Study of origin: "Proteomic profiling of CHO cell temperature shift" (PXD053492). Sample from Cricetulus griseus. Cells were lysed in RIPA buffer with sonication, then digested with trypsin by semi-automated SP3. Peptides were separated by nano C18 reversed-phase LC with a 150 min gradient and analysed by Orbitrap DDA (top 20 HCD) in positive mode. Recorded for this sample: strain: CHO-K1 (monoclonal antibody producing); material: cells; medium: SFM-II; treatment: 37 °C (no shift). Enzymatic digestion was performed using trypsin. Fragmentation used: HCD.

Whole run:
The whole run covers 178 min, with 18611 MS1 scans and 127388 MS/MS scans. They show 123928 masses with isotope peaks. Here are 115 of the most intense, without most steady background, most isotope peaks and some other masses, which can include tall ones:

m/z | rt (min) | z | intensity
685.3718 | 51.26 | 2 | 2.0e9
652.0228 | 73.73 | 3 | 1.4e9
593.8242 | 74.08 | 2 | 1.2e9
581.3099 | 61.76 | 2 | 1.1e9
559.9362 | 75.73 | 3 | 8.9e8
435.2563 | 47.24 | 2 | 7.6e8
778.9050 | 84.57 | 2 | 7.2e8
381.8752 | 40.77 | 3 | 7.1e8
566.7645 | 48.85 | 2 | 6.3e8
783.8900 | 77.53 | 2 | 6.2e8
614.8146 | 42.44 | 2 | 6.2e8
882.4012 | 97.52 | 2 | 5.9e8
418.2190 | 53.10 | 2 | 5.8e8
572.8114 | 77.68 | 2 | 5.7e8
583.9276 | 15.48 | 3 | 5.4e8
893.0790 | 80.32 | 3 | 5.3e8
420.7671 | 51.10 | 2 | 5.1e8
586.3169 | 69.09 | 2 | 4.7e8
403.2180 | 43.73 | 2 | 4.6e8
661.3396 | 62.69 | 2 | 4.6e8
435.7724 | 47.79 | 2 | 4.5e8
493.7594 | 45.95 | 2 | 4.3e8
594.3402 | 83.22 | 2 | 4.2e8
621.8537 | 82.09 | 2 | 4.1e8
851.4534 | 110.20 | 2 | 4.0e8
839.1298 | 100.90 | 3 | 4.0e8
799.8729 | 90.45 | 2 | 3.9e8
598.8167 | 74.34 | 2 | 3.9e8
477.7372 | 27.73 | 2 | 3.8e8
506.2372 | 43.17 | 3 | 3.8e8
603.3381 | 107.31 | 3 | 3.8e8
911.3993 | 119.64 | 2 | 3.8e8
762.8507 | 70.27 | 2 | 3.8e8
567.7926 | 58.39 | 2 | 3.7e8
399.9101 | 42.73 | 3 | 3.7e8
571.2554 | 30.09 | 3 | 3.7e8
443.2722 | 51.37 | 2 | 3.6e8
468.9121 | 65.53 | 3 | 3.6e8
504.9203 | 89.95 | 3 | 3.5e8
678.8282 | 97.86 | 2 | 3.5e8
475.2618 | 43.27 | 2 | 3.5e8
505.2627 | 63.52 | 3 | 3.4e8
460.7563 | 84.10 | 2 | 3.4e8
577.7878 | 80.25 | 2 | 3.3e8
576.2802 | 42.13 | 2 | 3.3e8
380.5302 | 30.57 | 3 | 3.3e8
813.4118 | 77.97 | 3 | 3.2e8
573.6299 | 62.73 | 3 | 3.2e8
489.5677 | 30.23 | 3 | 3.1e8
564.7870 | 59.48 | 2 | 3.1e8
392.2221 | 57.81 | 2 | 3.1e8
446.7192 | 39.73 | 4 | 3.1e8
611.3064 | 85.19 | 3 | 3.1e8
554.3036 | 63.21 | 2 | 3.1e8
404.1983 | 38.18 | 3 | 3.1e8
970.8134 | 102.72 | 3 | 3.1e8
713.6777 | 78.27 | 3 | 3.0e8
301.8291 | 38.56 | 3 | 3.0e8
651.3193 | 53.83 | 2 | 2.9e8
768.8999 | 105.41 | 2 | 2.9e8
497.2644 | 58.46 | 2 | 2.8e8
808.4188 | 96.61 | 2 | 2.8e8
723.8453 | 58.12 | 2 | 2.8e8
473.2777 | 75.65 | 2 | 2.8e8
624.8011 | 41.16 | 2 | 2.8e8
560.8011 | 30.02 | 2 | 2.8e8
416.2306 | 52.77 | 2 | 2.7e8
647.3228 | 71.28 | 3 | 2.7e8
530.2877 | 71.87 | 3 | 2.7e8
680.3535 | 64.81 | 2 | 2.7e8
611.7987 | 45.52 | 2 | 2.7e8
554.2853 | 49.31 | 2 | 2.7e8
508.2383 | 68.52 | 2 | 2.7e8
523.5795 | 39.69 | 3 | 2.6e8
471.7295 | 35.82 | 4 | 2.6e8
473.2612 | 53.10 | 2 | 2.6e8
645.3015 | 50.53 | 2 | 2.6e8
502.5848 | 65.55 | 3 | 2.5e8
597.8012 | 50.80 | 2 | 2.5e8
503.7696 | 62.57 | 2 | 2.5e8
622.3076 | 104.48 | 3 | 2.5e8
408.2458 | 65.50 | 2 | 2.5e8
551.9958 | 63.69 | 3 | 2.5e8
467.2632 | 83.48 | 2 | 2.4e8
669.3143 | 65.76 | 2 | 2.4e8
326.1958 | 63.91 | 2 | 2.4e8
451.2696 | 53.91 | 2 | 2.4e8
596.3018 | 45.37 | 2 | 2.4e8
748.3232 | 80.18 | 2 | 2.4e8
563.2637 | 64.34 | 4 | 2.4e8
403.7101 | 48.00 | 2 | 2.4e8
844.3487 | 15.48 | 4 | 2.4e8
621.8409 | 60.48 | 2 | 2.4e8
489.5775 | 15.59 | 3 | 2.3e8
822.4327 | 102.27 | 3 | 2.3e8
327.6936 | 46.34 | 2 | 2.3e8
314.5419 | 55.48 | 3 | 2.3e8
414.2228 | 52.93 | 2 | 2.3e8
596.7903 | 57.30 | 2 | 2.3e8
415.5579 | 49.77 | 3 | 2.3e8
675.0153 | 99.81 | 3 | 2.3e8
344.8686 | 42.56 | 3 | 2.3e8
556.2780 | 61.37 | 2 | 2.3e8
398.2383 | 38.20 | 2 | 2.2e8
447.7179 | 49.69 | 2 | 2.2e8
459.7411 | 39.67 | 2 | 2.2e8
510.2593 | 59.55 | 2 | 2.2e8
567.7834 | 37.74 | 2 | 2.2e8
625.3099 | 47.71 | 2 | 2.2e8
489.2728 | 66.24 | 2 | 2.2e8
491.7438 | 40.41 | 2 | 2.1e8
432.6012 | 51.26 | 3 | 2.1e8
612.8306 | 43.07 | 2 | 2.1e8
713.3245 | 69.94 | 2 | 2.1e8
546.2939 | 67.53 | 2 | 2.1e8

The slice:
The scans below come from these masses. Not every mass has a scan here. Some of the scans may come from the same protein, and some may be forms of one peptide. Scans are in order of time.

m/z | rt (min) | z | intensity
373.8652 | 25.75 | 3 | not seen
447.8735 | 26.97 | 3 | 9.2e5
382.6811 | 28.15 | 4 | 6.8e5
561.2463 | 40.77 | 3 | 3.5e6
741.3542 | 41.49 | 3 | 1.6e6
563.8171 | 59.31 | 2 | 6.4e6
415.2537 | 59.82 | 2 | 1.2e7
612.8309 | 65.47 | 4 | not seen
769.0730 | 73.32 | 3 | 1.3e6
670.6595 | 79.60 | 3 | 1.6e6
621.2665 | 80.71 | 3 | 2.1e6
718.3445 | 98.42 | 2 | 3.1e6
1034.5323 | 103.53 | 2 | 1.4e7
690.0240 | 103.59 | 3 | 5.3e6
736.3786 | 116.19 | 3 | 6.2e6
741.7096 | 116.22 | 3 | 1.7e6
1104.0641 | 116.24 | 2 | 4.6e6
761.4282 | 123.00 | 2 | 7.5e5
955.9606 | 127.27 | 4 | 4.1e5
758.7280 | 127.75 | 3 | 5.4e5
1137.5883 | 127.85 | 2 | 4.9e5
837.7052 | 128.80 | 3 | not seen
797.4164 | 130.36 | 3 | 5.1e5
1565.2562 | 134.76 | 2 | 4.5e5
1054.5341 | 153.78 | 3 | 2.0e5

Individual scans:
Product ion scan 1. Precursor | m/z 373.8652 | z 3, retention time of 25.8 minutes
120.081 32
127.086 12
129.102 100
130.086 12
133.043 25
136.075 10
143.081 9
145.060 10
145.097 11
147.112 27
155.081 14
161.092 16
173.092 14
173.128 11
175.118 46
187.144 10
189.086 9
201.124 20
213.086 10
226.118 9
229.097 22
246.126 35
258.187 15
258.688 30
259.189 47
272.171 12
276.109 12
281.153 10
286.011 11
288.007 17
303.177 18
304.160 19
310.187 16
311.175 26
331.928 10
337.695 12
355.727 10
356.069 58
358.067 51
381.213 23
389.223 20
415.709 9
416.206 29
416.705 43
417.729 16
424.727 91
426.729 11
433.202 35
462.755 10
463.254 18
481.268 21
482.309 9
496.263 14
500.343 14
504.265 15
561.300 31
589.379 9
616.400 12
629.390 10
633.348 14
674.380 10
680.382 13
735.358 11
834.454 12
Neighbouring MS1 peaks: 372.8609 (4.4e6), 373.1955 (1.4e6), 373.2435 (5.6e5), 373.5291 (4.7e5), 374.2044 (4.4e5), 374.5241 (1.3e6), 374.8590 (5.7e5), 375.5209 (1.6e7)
Annotated peaks: a2 161.092, y1 175.118, b2 189.086, y2 272.171, y9^3 311.175, y7^2 389.223, b9-H2O^2 415.709, y8^2 417.729, y4 496.263, y6 680.382, y8 834.454
Candidate: STPGPALSHPR
How sure: more likely than not

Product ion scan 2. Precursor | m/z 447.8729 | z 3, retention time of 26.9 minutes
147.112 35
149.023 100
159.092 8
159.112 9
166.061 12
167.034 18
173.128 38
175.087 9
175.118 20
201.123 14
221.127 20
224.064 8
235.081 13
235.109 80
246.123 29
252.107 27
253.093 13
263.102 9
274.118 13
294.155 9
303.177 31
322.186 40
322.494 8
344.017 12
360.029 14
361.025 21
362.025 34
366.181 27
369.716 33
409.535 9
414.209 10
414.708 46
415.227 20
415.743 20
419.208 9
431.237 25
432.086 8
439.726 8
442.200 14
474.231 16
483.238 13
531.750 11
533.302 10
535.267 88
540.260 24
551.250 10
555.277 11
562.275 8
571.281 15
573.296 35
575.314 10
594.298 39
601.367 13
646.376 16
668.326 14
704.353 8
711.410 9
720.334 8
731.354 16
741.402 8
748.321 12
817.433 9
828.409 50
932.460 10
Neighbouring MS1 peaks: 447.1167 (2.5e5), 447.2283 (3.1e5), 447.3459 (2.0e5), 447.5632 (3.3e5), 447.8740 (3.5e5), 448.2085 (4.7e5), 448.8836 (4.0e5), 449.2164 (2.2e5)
Annotated peaks: y1 175.118, a2 235.109, b2 263.102, y3 303.177, y8^3 322.494, y6^2 366.181, y4-NH3 414.209, y7^2 414.708, y4 431.237, parent-NH3^3 442.200, y8^2 483.238, y9-NH3^2 531.750, y9^2 540.260, y5 594.298, y6 731.354, b6 748.321, y7 828.409
Candidate: DFNHPHYQAGR
How sure: almost certain

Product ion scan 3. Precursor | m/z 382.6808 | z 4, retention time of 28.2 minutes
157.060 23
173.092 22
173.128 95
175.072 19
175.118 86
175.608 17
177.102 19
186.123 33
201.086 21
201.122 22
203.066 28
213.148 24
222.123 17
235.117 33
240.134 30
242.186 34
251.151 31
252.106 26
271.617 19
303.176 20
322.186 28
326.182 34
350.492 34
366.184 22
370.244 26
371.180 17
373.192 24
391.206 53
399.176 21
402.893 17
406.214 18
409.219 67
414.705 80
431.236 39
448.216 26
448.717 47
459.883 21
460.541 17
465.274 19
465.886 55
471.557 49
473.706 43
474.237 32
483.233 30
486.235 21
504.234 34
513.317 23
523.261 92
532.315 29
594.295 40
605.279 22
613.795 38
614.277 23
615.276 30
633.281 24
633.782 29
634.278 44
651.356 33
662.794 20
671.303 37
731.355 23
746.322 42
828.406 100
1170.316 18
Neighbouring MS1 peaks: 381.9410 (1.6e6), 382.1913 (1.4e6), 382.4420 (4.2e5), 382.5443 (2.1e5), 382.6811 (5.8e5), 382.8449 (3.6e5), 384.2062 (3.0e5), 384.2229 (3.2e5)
Compared with scan 2, the neutral mass is about 186.10 Da heavier. The peaks in common include that scan's y3, y4, y5, y6, y6^2, y7, y7^2 and y8^2.
Annotated peaks: y1 175.118, y3 303.176, y6^2 366.184, b7^2 399.176, y7^2 414.705, y4 431.236, y8^2 483.233, y5 594.295, y10-NH3^2 605.279, y10^2 613.795, y11-NH3^2 662.794, y11^2 671.303, y6 731.355, y7 828.406
Candidate: VSDFNHPHYQAGR
How sure: almost certain

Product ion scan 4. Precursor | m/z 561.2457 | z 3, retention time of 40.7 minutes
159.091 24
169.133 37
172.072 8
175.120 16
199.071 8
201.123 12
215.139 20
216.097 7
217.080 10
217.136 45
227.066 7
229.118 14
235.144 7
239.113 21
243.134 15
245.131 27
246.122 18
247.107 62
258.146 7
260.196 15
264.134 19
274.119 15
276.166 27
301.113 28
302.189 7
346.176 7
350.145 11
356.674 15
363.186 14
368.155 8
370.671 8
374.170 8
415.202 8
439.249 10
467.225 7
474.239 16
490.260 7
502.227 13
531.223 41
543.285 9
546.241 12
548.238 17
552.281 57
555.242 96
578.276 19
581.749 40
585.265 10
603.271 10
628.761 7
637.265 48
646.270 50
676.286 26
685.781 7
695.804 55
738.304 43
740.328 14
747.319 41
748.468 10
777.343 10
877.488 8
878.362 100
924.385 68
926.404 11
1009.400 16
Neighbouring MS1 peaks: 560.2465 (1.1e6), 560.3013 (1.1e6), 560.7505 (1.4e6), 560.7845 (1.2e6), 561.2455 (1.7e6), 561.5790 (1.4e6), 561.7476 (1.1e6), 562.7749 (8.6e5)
Annotated peaks: W immonium 159.091, internal-SE-H2O 199.071, internal-VE-CO 201.123, internal-SQ 216.097, internal-SE 217.080, internal-VE 229.118, internal-TH 239.113, y4^2 246.122, y2-H2O 258.146, a2 264.134, b2-H2O 274.119, internal-ETH-H2O 350.145, y3 363.186, internal-ETH 368.155, b6-H2O^2 370.671, b3-NH3 374.170, internal-VETH 467.225, b4-H2O 502.227, y8^2 531.223, parent-H2O^3 555.242, y5 578.276, y9^2 581.749, b5-H2O 603.271, y10-H2O^2 637.265, y10^2 646.270, y11^2 695.804, y6 738.304, b6-H2O 740.328, y7 924.385, b7-H2O 926.404
Candidate: QYVETHWC[+57.0215]SQSEK
How sure: almost certain
Further peaks fit a co-eluting peptide: LMMAQDEER (2+, m/z 561.75): y1 175.120, b2 245.131, y5 676.286, y6 747.319, y7 878.362, y8 1009.400

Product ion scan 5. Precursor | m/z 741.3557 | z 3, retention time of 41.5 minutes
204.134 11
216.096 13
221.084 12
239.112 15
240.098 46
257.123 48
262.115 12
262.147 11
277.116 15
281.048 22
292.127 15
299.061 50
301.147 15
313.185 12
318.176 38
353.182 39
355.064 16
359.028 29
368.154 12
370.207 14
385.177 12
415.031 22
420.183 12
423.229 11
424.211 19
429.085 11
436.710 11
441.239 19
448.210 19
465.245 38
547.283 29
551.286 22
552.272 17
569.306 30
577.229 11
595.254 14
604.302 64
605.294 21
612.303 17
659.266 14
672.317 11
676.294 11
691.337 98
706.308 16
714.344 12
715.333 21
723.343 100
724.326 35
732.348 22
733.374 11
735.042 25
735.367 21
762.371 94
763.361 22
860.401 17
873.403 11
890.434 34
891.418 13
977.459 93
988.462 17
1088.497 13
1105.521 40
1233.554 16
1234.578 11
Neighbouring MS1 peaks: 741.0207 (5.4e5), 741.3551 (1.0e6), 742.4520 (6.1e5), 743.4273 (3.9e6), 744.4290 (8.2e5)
Annotated peaks: internal-QS 216.096, b2-H2O 239.112, b2-NH3 240.098, b2 257.123, y2 262.147, internal-QY 292.127, internal-QLA 313.185, b3-NH3 353.182, b3 370.207, b4-H2O 423.229, b4-NH3 424.211, y9-H2O^2 436.710, b4 441.239, y5 547.283, b5-H2O 551.286, b5-NH3 552.272, b5 569.306, y6 604.302, y13-H2O^2 672.317, y7 691.337, b6-H2O 714.344, b6-NH3 715.333, y8 762.371, y9-NH3 873.403, y9 890.434, y10 977.459, y11-NH3 1088.497, y11 1105.521
Candidate: QQLAQYQQQQSQASGPSTSR isolated at M+1
How sure: highly likely

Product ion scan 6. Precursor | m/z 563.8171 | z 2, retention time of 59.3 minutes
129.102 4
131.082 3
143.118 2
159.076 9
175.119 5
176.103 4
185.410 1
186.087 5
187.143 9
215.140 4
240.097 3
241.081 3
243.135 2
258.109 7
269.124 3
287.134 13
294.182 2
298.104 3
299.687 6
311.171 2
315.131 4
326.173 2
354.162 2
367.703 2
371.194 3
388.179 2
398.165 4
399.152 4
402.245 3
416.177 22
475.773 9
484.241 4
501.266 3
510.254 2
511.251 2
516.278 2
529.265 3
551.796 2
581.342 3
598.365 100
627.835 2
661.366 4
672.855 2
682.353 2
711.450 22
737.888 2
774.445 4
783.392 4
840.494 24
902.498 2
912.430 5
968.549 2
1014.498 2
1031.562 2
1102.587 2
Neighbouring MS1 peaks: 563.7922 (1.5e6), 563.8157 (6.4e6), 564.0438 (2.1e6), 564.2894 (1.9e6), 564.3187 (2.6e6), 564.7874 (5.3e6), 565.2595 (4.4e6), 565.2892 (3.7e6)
Annotated peaks: a2 131.082, b2 159.076, y1 175.119, internal-GQ 186.087, internal-EI-CO 215.140, internal-QE-H2O 240.097, internal-EI 243.135, internal-QE 258.109, b3-H2O 269.124, b3 287.134, y5^2 299.687, internal-PVN 311.171, internal-GQE 315.131, internal-QEI 371.194, a4 388.179, b4-H2O 398.165, b4-NH3 399.152, y3 402.245, b4 416.177, y8-H2O^2 475.773, a5 501.266, b5-H2O 511.251, b5 529.265, y5-NH3 581.342, y5 598.365, y6 711.450, y7 840.494, y8 968.549
Candidate: TGQEIPVNLR
How sure: highly likely
Further peaks fit a co-eluting peptide: QKHSQAVEELAEQLEQTKR (4+, m/z 563.79): y5 661.366, y6 774.445, y7 902.498, y9 1102.587

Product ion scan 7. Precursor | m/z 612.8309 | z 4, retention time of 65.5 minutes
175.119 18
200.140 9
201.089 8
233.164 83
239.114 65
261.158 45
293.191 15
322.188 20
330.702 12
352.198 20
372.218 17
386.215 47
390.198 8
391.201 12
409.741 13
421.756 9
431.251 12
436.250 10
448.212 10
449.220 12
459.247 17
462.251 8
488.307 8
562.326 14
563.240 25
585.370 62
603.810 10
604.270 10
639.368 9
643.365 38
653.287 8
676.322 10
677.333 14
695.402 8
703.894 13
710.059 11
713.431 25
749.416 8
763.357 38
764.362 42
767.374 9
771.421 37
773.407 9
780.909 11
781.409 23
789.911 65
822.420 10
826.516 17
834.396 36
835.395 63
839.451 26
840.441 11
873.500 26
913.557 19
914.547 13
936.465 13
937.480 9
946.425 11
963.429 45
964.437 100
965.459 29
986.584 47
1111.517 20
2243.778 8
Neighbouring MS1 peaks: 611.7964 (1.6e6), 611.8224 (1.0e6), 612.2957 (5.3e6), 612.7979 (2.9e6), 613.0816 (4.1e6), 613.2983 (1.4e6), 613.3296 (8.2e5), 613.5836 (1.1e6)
Annotated peaks: y1 175.119, y5^2 293.191, b3 322.188, b7^2 386.215, b11^3 391.201, a4 431.251, b4 459.247, y5 585.370, y11^2 639.368, b6 643.365, y12^2 703.894, y6 713.431, b7 771.421, y14-H2O^2 780.909, y14-NH3^2 781.409, y14^2 789.911, y7 826.516, y15^2 839.451, y8 913.557
Candidate: IAHHLAQVGDELNHSIQPTLVR
How sure: almost certain
Further peaks fit a co-eluting peptide: LFEASIDTGDR (2+, m/z 612.30): b2 261.158, y4 448.212, y5 563.240, y6 676.322, y7 763.357, y8 834.396

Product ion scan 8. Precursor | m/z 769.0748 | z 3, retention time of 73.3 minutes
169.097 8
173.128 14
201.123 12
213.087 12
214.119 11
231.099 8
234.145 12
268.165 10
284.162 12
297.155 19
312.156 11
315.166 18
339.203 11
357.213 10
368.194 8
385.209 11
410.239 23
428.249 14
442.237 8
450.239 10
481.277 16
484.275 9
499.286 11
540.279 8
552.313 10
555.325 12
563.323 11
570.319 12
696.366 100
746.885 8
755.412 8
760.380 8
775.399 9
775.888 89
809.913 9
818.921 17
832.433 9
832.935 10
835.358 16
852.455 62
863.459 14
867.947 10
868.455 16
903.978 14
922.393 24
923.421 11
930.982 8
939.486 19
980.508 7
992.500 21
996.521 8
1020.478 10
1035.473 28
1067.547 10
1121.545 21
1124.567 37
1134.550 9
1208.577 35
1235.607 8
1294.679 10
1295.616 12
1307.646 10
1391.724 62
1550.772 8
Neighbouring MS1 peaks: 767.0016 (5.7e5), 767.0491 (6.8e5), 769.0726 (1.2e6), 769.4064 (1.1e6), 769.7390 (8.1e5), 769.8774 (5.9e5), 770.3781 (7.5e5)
Annotated peaks: internal-PA 169.097, b3 214.119, internal-PGL 268.165, b4-H2O 297.155, b4 315.166, internal-AATL 357.213, y3-NH3 368.194, b5-H2O 410.239, b5 428.249, y4 442.237, b6-H2O 481.277, b6 499.286, internal-PGLGSQ 540.279, b7-H2O 552.313, y5 555.325, b7 570.319, y14^2 696.366, y15^2 746.885, y7 755.412, y16^2 775.399, y17-H2O^2 809.913, y17^2 818.921, y8 852.455, y18^2 868.455, y19^2 903.978, y20-NH3^2 930.982, y20^2 939.486, y9 980.508, y10 1067.547, y11 1124.567, y13 1294.679, y14 1391.724
Candidate: AAATLAAVSGTPGLGSQPAELGTHK
How sure: almost certain

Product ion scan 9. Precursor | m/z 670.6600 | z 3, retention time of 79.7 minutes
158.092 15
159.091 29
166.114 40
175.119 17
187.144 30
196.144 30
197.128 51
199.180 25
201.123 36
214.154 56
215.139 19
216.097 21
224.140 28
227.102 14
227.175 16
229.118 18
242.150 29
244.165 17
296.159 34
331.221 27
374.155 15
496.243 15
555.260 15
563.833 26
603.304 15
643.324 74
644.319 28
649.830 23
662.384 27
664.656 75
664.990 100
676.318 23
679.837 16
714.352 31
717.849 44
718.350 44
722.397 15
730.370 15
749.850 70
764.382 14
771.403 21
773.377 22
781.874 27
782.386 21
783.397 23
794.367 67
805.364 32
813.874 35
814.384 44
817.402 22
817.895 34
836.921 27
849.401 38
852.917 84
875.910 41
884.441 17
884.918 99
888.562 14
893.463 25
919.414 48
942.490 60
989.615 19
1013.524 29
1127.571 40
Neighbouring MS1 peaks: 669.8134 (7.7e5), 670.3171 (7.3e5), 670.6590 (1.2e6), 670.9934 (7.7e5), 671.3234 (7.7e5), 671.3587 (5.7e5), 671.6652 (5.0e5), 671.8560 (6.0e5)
Annotated peaks: y1-NH3 158.092, y2^2 166.114, y1 175.119, a2 214.154, b2-H2O 224.140, b2 242.150, b3-NH3 296.159, y2 331.221, y8^2 496.243, y11-CH4SO^2 644.319, parent-H2O^3 664.656, parent-NH3^3 664.990, y11^2 676.318, y12-CH4SO^2 717.849, y12-CH4SO^2 13C 718.350, y12^2 749.850, y13-NH3^2 805.364, y13^2 813.874, y14-CH4SO^2 817.402, y14^2 849.401, y15-CH4SO^2 852.917, y15-H2O^2 875.910, y15^2 884.918
Candidate: QLAAQFM[+15.9949]NVSLSEEDRR
How sure: almost certain

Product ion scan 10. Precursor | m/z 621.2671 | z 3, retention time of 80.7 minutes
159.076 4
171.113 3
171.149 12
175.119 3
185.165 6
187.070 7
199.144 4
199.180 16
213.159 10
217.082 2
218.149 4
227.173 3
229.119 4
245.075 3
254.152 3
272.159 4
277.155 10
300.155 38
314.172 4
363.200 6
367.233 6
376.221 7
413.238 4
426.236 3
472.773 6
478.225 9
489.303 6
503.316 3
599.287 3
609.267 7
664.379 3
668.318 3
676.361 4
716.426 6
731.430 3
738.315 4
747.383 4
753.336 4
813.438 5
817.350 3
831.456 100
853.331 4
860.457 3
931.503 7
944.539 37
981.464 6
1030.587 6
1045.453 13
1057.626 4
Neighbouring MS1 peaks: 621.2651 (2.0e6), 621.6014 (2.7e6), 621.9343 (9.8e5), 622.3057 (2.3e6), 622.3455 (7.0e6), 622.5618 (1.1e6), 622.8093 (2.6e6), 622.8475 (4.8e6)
Annotated peaks: y1 175.119, a2 217.082, b2 245.075, y3 363.200, y4 478.225, y5 609.267, y6 738.315, y7 853.331
Candidate: EDIFKDNFDEMDTSR
How sure: highly likely

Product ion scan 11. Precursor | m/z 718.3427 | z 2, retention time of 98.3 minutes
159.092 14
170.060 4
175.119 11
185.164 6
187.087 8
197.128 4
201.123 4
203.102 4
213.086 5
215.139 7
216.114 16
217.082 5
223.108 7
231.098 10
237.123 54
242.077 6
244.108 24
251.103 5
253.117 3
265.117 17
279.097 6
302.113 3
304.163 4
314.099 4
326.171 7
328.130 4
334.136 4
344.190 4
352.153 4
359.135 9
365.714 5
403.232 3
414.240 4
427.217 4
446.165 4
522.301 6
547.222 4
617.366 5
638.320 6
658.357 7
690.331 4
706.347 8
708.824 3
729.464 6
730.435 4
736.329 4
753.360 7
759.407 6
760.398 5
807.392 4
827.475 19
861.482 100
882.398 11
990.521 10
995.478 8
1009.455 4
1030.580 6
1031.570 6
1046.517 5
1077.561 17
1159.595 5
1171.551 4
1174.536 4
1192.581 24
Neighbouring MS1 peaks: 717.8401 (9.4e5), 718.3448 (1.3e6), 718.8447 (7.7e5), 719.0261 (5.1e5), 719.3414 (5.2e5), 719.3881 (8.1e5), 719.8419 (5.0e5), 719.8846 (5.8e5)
Annotated peaks: W immonium 159.092, y1 175.119, internal-TL-H2O 197.128, internal-TL 215.139, a2 216.114, internal-SE 217.082, b2 244.108, internal-WD 302.113, y2 304.163, b3 359.135, y3 403.232, b4 446.165, y5 617.366, y7 861.482, y8 990.521, y9 1077.561, y10 1192.581
Candidate: GWDSEPFTLVER
How sure: almost certain

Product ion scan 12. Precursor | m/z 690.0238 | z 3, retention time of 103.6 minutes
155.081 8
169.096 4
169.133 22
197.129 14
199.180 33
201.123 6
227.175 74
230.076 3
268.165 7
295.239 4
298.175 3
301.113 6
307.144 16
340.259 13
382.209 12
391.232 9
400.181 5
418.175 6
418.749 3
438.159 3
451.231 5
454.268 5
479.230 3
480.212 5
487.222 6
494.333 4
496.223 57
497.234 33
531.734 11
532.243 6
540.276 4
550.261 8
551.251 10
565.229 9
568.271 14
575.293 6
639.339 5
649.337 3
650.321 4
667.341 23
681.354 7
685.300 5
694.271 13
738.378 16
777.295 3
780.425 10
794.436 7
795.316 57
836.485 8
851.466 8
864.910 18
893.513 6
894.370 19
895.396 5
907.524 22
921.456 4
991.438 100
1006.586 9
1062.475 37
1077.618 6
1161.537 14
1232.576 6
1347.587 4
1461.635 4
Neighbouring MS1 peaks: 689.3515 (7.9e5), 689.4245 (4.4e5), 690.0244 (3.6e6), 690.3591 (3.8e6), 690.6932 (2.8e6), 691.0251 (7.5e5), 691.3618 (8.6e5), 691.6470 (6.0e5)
Annotated peaks: internal-PG 155.081, internal-AP 169.096, internal-PV-CO 169.133, internal-PV 197.129, a2 199.180, internal-VT 201.123, b2 227.175, internal-ND 230.076, internal-IPG 268.165, internal-PVT 298.175, internal-NDA 301.113, y2 307.144, b3 340.259, internal-PGIN 382.209, internal-GIND 400.181, y3-H2O 418.175, y8-H2O^2 487.222, b5 494.333, y8^2 496.223, internal-PGIND 497.234, y9^2 531.734, y4 565.229, internal-PGINDA 568.271, internal-PVTEEE 685.300, y5 694.271, y6-H2O 777.295, y6 795.316, b8 836.485, y16^2 864.910, y7 894.370, b9 907.524, y17^2 921.456, y8 991.438, b10 1006.586, y9 1062.475, b11 1077.618, y10 1161.537, y11 1232.576, y12 1347.587, y13 1461.635
Candidate: ILIPGINDAVAPVTEEEC[+57.0215]K
How sure: almost certain

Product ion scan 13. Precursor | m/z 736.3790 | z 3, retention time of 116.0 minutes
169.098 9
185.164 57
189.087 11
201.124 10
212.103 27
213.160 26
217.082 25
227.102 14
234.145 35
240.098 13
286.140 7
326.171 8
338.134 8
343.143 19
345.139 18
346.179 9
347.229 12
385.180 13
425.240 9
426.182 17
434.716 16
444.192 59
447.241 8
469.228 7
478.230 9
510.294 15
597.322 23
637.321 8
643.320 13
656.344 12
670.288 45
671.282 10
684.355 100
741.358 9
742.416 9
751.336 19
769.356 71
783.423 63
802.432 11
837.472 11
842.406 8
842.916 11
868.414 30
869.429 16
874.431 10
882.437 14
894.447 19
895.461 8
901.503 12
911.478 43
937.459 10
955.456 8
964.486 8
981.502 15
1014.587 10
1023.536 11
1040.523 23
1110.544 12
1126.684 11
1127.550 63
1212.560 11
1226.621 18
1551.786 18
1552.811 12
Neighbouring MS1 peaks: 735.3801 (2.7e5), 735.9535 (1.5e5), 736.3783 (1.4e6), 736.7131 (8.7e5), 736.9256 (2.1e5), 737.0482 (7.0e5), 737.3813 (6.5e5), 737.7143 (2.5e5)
Annotated peaks: a2 185.164, internal-SE-CO 189.087, internal-LS 201.124, internal-PN 212.103, b2 213.160, internal-SE 217.082, internal-PE 227.102, y2 234.145, internal-PEV 326.171, internal-SSY 338.134, internal-PNM 343.143, internal-SEQ 345.139, y3 347.229, internal-PEVV 425.240, internal-PNMT 444.192, y8-H2O^2 447.241, y4 510.294, y5 597.322, b6 656.344, internal-PNMTPE 670.288, y6 684.355, y7 783.423, b8 882.437, y8-NH3 894.447, y8 911.478, b9-NH3 964.486, b9 981.502, y9 1040.523, y10-NH3 1110.544, y10 1127.550, y11 1226.621, y14 1551.786
Candidate: LVPNMTPEVVSEQVSSYLSK
How sure: almost certain

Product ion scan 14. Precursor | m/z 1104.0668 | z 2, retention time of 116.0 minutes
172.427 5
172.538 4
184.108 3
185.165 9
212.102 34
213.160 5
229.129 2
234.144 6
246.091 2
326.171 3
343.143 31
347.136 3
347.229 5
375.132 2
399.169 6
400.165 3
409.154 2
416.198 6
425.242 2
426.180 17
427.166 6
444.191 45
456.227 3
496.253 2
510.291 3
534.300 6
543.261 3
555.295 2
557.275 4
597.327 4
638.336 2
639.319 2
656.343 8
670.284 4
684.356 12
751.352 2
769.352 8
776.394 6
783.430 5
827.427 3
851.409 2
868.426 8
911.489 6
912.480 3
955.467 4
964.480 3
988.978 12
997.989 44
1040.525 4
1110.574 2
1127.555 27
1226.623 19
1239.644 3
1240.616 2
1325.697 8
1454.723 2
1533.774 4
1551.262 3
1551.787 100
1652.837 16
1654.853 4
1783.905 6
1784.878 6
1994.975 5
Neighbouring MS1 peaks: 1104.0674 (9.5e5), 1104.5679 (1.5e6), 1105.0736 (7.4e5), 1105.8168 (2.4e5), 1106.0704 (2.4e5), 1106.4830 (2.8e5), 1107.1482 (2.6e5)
The same neutral mass as scan 13, in a different charge state and at about the same time. Shared peaks include scan 13's y5, y6, y7, y8, y9, y10, y11 and y14.
Annotated peaks: internal-PN-CO 184.108, a2 185.165, internal-PN 212.102, b2 213.160, y2 234.144, internal-NM 246.091, internal-PEV 326.171, internal-PNM 343.143, internal-NMT 347.136, y3 347.229, internal-PEVV 425.242, internal-PNMT 444.191, y4 510.291, b5 555.295, y5 597.327, b6-H2O 638.336, b6-NH3 639.319, b6 656.343, internal-PNMTPE 670.284, y6 684.356, y14^2 776.394, y7 783.430, y8 911.489, b9-NH3 964.480, y18-H2O^2 988.978, y18^2 997.989, y9 1040.525, y10 1127.555, y11 1226.623, y12 1325.697, y13 1454.723, y14-H2O 1533.774, y14 1551.787, y15 1652.837, y18 1994.975
Candidate: LVPNMTPEVVSEQVSSYLSK
How sure: almost certain

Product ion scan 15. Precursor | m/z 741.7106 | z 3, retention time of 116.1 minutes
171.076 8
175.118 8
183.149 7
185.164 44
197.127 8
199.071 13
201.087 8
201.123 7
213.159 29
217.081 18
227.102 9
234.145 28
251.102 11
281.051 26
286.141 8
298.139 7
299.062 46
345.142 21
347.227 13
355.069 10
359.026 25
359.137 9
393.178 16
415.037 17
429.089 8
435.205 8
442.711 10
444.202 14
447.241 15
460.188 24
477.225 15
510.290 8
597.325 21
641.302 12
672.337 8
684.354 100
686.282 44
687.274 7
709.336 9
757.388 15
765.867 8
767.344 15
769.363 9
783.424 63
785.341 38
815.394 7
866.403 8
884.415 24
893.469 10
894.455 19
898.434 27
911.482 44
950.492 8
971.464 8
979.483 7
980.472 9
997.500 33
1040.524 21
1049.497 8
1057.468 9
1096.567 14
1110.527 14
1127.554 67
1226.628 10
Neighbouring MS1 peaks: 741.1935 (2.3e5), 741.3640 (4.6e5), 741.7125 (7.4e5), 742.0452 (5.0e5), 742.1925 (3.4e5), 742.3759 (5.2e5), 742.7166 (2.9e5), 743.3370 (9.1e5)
Compared with scan 14, the neutral mass is about 15.99 Da heavier. Shared peaks include scan 14's y4, y5, y6, y7, y8, y9, y10 and y11. Shifted by that mass: that scan's b6 to 672.337.
Annotated peaks: a2 185.164, internal-VP 197.127, internal-SE-H2O 199.071, internal-LS 201.123, b2 213.159, internal-SE 217.081, internal-PE 227.102, y2 234.145, internal-SY 251.102, internal-SEQ 345.142, y3 347.227, internal-PNM[+15.9949] 359.137, y8-H2O^2 447.241, internal-PNM[+15.9949]T 460.188, y4 510.290, y5 597.325, b6 672.337, y6 684.354, internal-PNM[+15.9949]TPE 686.282, y7 783.424, y8-H2O 893.469, y8-NH3 894.455, b8 898.434, y8 911.482, b9-H2O 979.483, b9-NH3 980.472, b9 997.500, y9 1040.524, b10 1096.567, y10-NH3 1110.527, y10 1127.554, y11 1226.628
Candidate: LVPNM[+15.9949]TPEVVSEQVSSYLSK
How sure: almost certain

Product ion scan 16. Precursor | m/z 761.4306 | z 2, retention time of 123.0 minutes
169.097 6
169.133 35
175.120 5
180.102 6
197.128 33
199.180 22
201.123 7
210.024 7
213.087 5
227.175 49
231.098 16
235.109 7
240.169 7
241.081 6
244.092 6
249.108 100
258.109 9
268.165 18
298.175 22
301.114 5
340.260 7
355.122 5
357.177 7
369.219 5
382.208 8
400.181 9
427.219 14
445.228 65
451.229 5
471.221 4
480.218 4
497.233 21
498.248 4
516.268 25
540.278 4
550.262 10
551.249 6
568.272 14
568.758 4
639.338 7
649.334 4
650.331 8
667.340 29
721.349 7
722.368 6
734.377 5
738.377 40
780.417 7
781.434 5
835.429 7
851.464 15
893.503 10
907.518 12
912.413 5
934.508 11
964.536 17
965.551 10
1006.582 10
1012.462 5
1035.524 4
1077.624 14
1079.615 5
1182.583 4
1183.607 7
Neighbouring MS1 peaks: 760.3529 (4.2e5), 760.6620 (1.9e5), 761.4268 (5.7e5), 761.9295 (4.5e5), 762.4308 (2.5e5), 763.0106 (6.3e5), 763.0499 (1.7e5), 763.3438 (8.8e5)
Relative to scan 12, the neutral mass is about 546.20 Da lighter. Recurring here: scan 12's b2, b3, b9, b10 and b11. Moved by the same mass: scan 12's y6 to 249.108 (y2 here), y8 to 445.228 (y4 here), y9 to 516.268 (y5 here).
Annotated peaks: internal-AP 169.097, internal-PV-CO 169.133, internal-PV 197.128, a2 199.180, internal-VT 201.123, b2 227.175, y2-H2O 231.098, y2 249.108, internal-IPG 268.165, internal-PVT 298.175, internal-NDA 301.114, b3 340.260, internal-DAVA 357.177, internal-PGIN 382.208, internal-GIND 400.181, y4-H2O 427.219, y4 445.228, internal-PGIND 497.233, y5-H2O 498.248, y5 516.268, internal-PGINDA 568.272, b9 907.518, b10 1006.582, b11 1077.624, y12 1182.583
Candidate: ILIPGINDAVAPVTE
How sure: more likely than not

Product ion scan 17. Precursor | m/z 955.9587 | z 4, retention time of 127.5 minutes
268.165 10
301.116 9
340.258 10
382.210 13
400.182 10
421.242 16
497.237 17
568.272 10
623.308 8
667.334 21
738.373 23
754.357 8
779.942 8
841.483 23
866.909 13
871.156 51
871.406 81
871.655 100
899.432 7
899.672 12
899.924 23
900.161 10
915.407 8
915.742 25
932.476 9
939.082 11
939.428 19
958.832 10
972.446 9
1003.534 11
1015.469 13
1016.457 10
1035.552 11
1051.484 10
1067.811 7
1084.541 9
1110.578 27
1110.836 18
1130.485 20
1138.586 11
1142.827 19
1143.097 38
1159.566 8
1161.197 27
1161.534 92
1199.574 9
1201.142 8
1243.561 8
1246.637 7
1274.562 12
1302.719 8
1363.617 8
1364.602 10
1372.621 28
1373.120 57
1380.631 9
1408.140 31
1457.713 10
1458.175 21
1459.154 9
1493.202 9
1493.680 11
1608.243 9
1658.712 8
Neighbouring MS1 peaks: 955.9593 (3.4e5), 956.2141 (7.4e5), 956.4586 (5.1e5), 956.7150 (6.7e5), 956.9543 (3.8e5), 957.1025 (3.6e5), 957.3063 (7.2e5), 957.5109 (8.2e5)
Against scan 12, the neutral mass is about 1752.76 Da heavier. Recurring here: scan 12's b3. Shifted by that mass, divided by the ion's charge: that scan's y8^2 to 1372.621 (y22^2 here), y9^2 to 1408.140 (y23^2 here).
Annotated peaks: b3 340.258, y5 623.308, y6 754.357, y30^4 871.156, y30^4 13C 871.406, y30^4 13C2 871.655, y31^4 899.432, y22^3 915.407, y23^3 939.082, y8 1015.469, y9 1130.485, y30^3 1161.197, y30^3 13C 1161.534, y10 1243.561, y20^2 1274.562, y11-NH3 1363.617, y22^2 1372.621, y22^2 13C 1373.120, y11 1380.631, y23^2 1408.140, y25^2 1493.202, y13 1658.712
Candidate: ILIPGINDAVAPVTEEEC[+57.0215]KLYDHIDFNMEEFAK
How sure: highly likely

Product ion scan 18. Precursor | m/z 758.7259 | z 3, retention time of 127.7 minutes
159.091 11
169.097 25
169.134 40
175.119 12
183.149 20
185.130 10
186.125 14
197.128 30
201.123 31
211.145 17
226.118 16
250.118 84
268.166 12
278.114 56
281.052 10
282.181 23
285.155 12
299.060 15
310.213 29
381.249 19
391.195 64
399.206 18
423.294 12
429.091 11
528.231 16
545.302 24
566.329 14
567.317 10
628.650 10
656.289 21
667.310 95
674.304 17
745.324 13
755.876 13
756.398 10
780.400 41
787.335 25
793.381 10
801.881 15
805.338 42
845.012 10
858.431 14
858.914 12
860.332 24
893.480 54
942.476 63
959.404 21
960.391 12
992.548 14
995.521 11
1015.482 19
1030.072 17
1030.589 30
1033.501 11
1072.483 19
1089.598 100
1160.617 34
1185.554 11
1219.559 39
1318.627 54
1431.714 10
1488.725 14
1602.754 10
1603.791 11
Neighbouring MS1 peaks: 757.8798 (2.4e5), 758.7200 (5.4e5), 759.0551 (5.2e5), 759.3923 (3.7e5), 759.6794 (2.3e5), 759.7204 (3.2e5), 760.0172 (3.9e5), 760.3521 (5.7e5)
Annotated peaks: a2 201.123, internal-VAP 268.166, internal-PLV 310.213, internal-PLVA 381.249, internal-PVIL 423.294, b5-H2O 528.231, y9^2 545.302, b6-H2O 656.289, y5 667.310, b6 674.304, y6 780.400, b7-H2O 787.335, b7 805.338, y7 893.480, y8 992.548, b9 1015.482, y9 1089.598, y10 1160.617
Candidate: EVTDTQMPLVAPVILPEMYK
How sure: highly likely

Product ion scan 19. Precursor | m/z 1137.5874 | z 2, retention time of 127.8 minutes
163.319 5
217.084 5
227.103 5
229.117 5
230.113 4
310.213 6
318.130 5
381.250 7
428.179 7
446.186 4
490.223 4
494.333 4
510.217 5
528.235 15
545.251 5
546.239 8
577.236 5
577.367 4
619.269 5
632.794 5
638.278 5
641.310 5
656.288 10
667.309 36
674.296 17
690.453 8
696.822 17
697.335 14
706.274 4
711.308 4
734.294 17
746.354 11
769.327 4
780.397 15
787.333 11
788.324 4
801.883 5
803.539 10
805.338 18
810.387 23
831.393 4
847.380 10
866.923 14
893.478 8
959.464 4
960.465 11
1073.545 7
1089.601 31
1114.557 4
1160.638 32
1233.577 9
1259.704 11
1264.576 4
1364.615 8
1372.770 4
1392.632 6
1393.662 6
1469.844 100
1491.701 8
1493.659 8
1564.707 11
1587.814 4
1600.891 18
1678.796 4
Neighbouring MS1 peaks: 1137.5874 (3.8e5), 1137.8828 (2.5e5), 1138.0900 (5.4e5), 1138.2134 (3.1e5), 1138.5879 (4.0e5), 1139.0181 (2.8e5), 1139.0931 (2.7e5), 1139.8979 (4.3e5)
The same neutral mass as scan 18, in a different charge state and at about the same time. The peaks in common include scan 18's b6, b7, y5, y6, y7, y9 and y10.
Annotated peaks: internal-TD 217.084, internal-PE 227.103, b2 229.117, internal-TQ 230.113, internal-PLV 310.213, internal-TDT 318.130, internal-PLVA 381.250, internal-TDTQ 446.186, b5-H2O 528.235, b5 546.239, internal-PLVAPV 577.367, b6-H2O 656.288, y5 667.309, b6 674.296, y6 780.397, b7-H2O 787.333, b7 805.338, y7 893.478, y9 1089.601, b10 1114.557, y10 1160.638, y11 1259.704, y13 1469.844, y14 1600.891
Candidate: EVTDTQMPLVAPVILPEMYK
How sure: almost certain

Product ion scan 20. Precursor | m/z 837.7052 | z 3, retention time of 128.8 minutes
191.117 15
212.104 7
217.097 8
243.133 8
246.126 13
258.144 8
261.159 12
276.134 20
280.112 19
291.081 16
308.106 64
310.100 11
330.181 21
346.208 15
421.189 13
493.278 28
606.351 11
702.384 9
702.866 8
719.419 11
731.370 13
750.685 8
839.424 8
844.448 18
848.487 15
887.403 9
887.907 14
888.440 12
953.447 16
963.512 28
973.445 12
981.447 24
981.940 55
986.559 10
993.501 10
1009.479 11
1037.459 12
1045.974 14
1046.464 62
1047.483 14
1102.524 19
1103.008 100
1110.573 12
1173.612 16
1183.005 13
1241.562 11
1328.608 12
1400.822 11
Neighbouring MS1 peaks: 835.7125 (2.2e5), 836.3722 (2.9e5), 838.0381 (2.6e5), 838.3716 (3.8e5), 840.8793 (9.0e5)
Annotated peaks: y2-NH3 258.144, a2 280.112, b2 308.106, y3 346.208, b3 421.189, y4 493.278, y5 606.351, y7 848.487, y16^2 887.403, y16^2 13C 887.907, y8 963.512, y18^2 981.447, y19-NH3^2 1037.459, y19^2 1045.974, y20^2 1102.524
Candidate: FC[+57.0215]LEGMEESGSEGLDELIFAQK, carrying a sodium ion in place of a proton (+21.982 Da) at an undetermined site
How sure: about even

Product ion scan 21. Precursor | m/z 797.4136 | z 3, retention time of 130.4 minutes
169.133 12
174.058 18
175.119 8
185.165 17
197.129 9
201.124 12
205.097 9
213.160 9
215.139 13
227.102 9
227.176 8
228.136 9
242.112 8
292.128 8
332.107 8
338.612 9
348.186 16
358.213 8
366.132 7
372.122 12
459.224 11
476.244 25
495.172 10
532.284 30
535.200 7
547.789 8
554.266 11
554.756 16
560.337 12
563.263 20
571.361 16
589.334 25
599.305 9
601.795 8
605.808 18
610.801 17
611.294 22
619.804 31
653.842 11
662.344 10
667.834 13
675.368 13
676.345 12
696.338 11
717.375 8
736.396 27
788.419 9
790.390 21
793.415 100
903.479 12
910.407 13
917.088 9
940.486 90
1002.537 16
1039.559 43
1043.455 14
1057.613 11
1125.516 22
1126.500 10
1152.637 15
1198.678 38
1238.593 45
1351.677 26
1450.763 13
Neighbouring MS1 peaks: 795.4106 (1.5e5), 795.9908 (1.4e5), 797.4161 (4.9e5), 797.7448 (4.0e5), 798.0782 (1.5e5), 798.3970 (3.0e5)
Annotated peaks: internal-LV-CO 185.165, internal-IT-H2O 197.129, internal-FG 205.097, internal-LV 213.160, internal-IT 215.139, internal-LL 227.176, internal-NL 228.136, y3 348.186, y4-NH3 459.224, y4 476.244, b11-NH3^2 554.756, b11^2 563.263, y5 589.334, b12-H2O^2 610.801, b12-NH3^2 611.294, b12^2 619.804, b13-NH3^2 667.834, b13^2 676.345, b14-NH3^2 717.375, y6 736.396, y7 793.415, y8 940.486, y9 1039.559, b11 1125.516, y10 1152.637, b12 1238.593, b13 1351.677, b14 1450.763
Candidate: GSGLDTEHITNLLVFGFLQNSK
How sure: highly likely

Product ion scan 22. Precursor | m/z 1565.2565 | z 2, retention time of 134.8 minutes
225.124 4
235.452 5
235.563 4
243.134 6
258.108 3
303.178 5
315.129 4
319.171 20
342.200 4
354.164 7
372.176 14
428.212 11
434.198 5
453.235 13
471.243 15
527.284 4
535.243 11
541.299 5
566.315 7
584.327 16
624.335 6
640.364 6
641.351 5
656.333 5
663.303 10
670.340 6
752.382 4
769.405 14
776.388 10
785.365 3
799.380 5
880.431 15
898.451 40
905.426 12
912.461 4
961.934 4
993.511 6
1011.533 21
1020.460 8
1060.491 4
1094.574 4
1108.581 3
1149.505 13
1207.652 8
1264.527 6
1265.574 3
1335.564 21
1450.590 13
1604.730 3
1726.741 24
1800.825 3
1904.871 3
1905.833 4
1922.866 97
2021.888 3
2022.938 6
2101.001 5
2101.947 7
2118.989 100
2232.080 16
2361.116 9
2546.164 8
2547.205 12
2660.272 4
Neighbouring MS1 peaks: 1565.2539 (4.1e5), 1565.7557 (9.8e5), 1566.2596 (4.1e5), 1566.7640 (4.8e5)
Annotated peaks: b2-H2O 225.124, b2 243.134, internal-QE 258.108, internal-GQE 315.129, y3 319.171, internal-LEV 342.200, b3-H2O 354.164, b3 372.176, internal-LGQE 428.212, y4 434.198, b4-H2O 453.235, b4 471.243, y5 535.243, b5-H2O 566.315, b5 584.327, b6 641.351, y6 663.303, b7-NH3 752.382, b7 769.405, y7 776.388, b8-H2O 880.431, b8 898.451, y8 905.426, y17^2 961.934, b9-H2O 993.511, b9 1011.533, y9 1020.460, b10 1108.581, y10 1149.505, b11 1207.652, y11 1264.527, y12 1335.564, y13 1450.590, y15 1726.741, y17-H2O 1904.871, y17-NH3 1905.833, y17 1922.866, y19-NH3 2101.947, y19 2118.989, y20 2232.080, y21 2361.116, y23 2546.164
Candidate: ELEVLGQELPVPVYLDADEDELQTDGSR
How sure: almost certain

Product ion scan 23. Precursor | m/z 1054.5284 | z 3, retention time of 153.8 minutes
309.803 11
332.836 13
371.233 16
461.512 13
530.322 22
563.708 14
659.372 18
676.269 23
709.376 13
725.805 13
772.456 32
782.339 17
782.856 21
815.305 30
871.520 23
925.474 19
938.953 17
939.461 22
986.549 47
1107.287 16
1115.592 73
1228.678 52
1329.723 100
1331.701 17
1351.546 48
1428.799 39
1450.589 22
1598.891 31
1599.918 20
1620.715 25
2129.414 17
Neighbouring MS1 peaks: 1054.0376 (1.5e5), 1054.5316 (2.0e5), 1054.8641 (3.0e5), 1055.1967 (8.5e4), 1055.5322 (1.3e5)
Annotated peaks: y4 530.322, y5 659.372, y6 772.456, b8 815.305, y7 871.520, y8 986.549, y9 1115.592, y10 1228.678, y11 1329.723, b12 1351.546, y12 1428.799, b13 1450.589, y14 1598.891, b15 1620.715
Candidate: VNNEGEGDPFYEVLGLVTLEDVIEEIIR
How sure: almost certain

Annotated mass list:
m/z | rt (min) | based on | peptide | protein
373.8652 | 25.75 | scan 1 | STPGPALSHPR (uncertain) | Sorbin and SH3 domain containing 3 (A0A8C2MM24), if the peptide is right
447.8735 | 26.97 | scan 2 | DFNHPHYQAGR | Cndp2
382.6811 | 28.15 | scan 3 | VSDFNHPHYQAGR | Cndp2
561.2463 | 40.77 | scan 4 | QYVETHWC[+57.0215]SQSEK | Ipo9
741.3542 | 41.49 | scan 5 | QQLAQYQQQQSQASGPSTSR isolated at M+1 | Pre-mRNA-splicing regulator WTAP (A0A8C2LIH8)
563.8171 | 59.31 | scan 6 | TGQEIPVNLR | Cndp2
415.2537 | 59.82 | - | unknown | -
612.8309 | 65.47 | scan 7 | IAHHLAQVGDELNHSIQPTLVR | Bid
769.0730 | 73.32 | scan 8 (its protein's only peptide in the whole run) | AAATLAAVSGTPGLGSQPAELGTHK | Irf2bp2 (rests on one peptide)
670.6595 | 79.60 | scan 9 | QLAAQFM[+15.9949]NVSLSEEDRR | Bid
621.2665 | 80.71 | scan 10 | EDIFKDNFDEMDTSR | Tubg1
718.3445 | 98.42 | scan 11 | GWDSEPFTLVER | Cndp2
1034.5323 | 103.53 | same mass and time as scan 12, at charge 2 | ILIPGINDAVAPVTEEEC[+57.0215]K | Cndp2
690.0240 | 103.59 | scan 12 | ILIPGINDAVAPVTEEEC[+57.0215]K | Cndp2
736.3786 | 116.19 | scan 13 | LVPNMTPEVVSEQVSSYLSK | Cndp2
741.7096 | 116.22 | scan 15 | LVPNM[+15.9949]TPEVVSEQVSSYLSK | Cndp2
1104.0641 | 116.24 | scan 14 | LVPNMTPEVVSEQVSSYLSK | Cndp2
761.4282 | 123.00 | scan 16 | ILIPGINDAVAPVTE (uncertain) | Cndp2, if the peptide is right
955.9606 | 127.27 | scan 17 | ILIPGINDAVAPVTEEEC[+57.0215]KLYDHIDFNMEEFAK | Cndp2
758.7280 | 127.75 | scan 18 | EVTDTQMPLVAPVILPEMYK | Ipo9
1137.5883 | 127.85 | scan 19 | EVTDTQMPLVAPVILPEMYK | Ipo9
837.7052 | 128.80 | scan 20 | FC[+57.0215]LEGMEESGSEGLDELIFAQK with a sodium ion in place of a proton (+21.982 Da); the site is not settled (only a guess) | Cndp2, if the peptide is right
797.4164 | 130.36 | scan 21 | GSGLDTEHITNLLVFGFLQNSK | Bid
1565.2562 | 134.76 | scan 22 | ELEVLGQELPVPVYLDADEDELQTDGSR | Bid
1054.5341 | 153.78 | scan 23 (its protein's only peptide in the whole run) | VNNEGEGDPFYEVLGLVTLEDVIEEIIR | Metal transporter (A0A8C2MNS4) (rests on one peptide)

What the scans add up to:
- Scans 2, 3, 6, 11, 12, 13, 14, 15 and 17: 7 peptides of Cytosolic non-specific dipeptidase (Cndp2, G3I692). These scans cover residues 110-121, 150-159, 257-289, 344-363 and 386-398 of its 475 residues. Scans 16 and 20 may belong here too.
- Scans 4, 18 and 19: 2 peptides of Importin-9 isoform X1 (Ipo9, A0A9J7G467). These scans cover residues 83-95 and 176-195 of its 1042 residues.
- Scans 7, 9, 21 and 22: 4 peptides of BH3-interacting domain death agonist (Bid, G3HQ86). These scans cover residues 8-29, 35-62 and 85-123 of its 194 residues.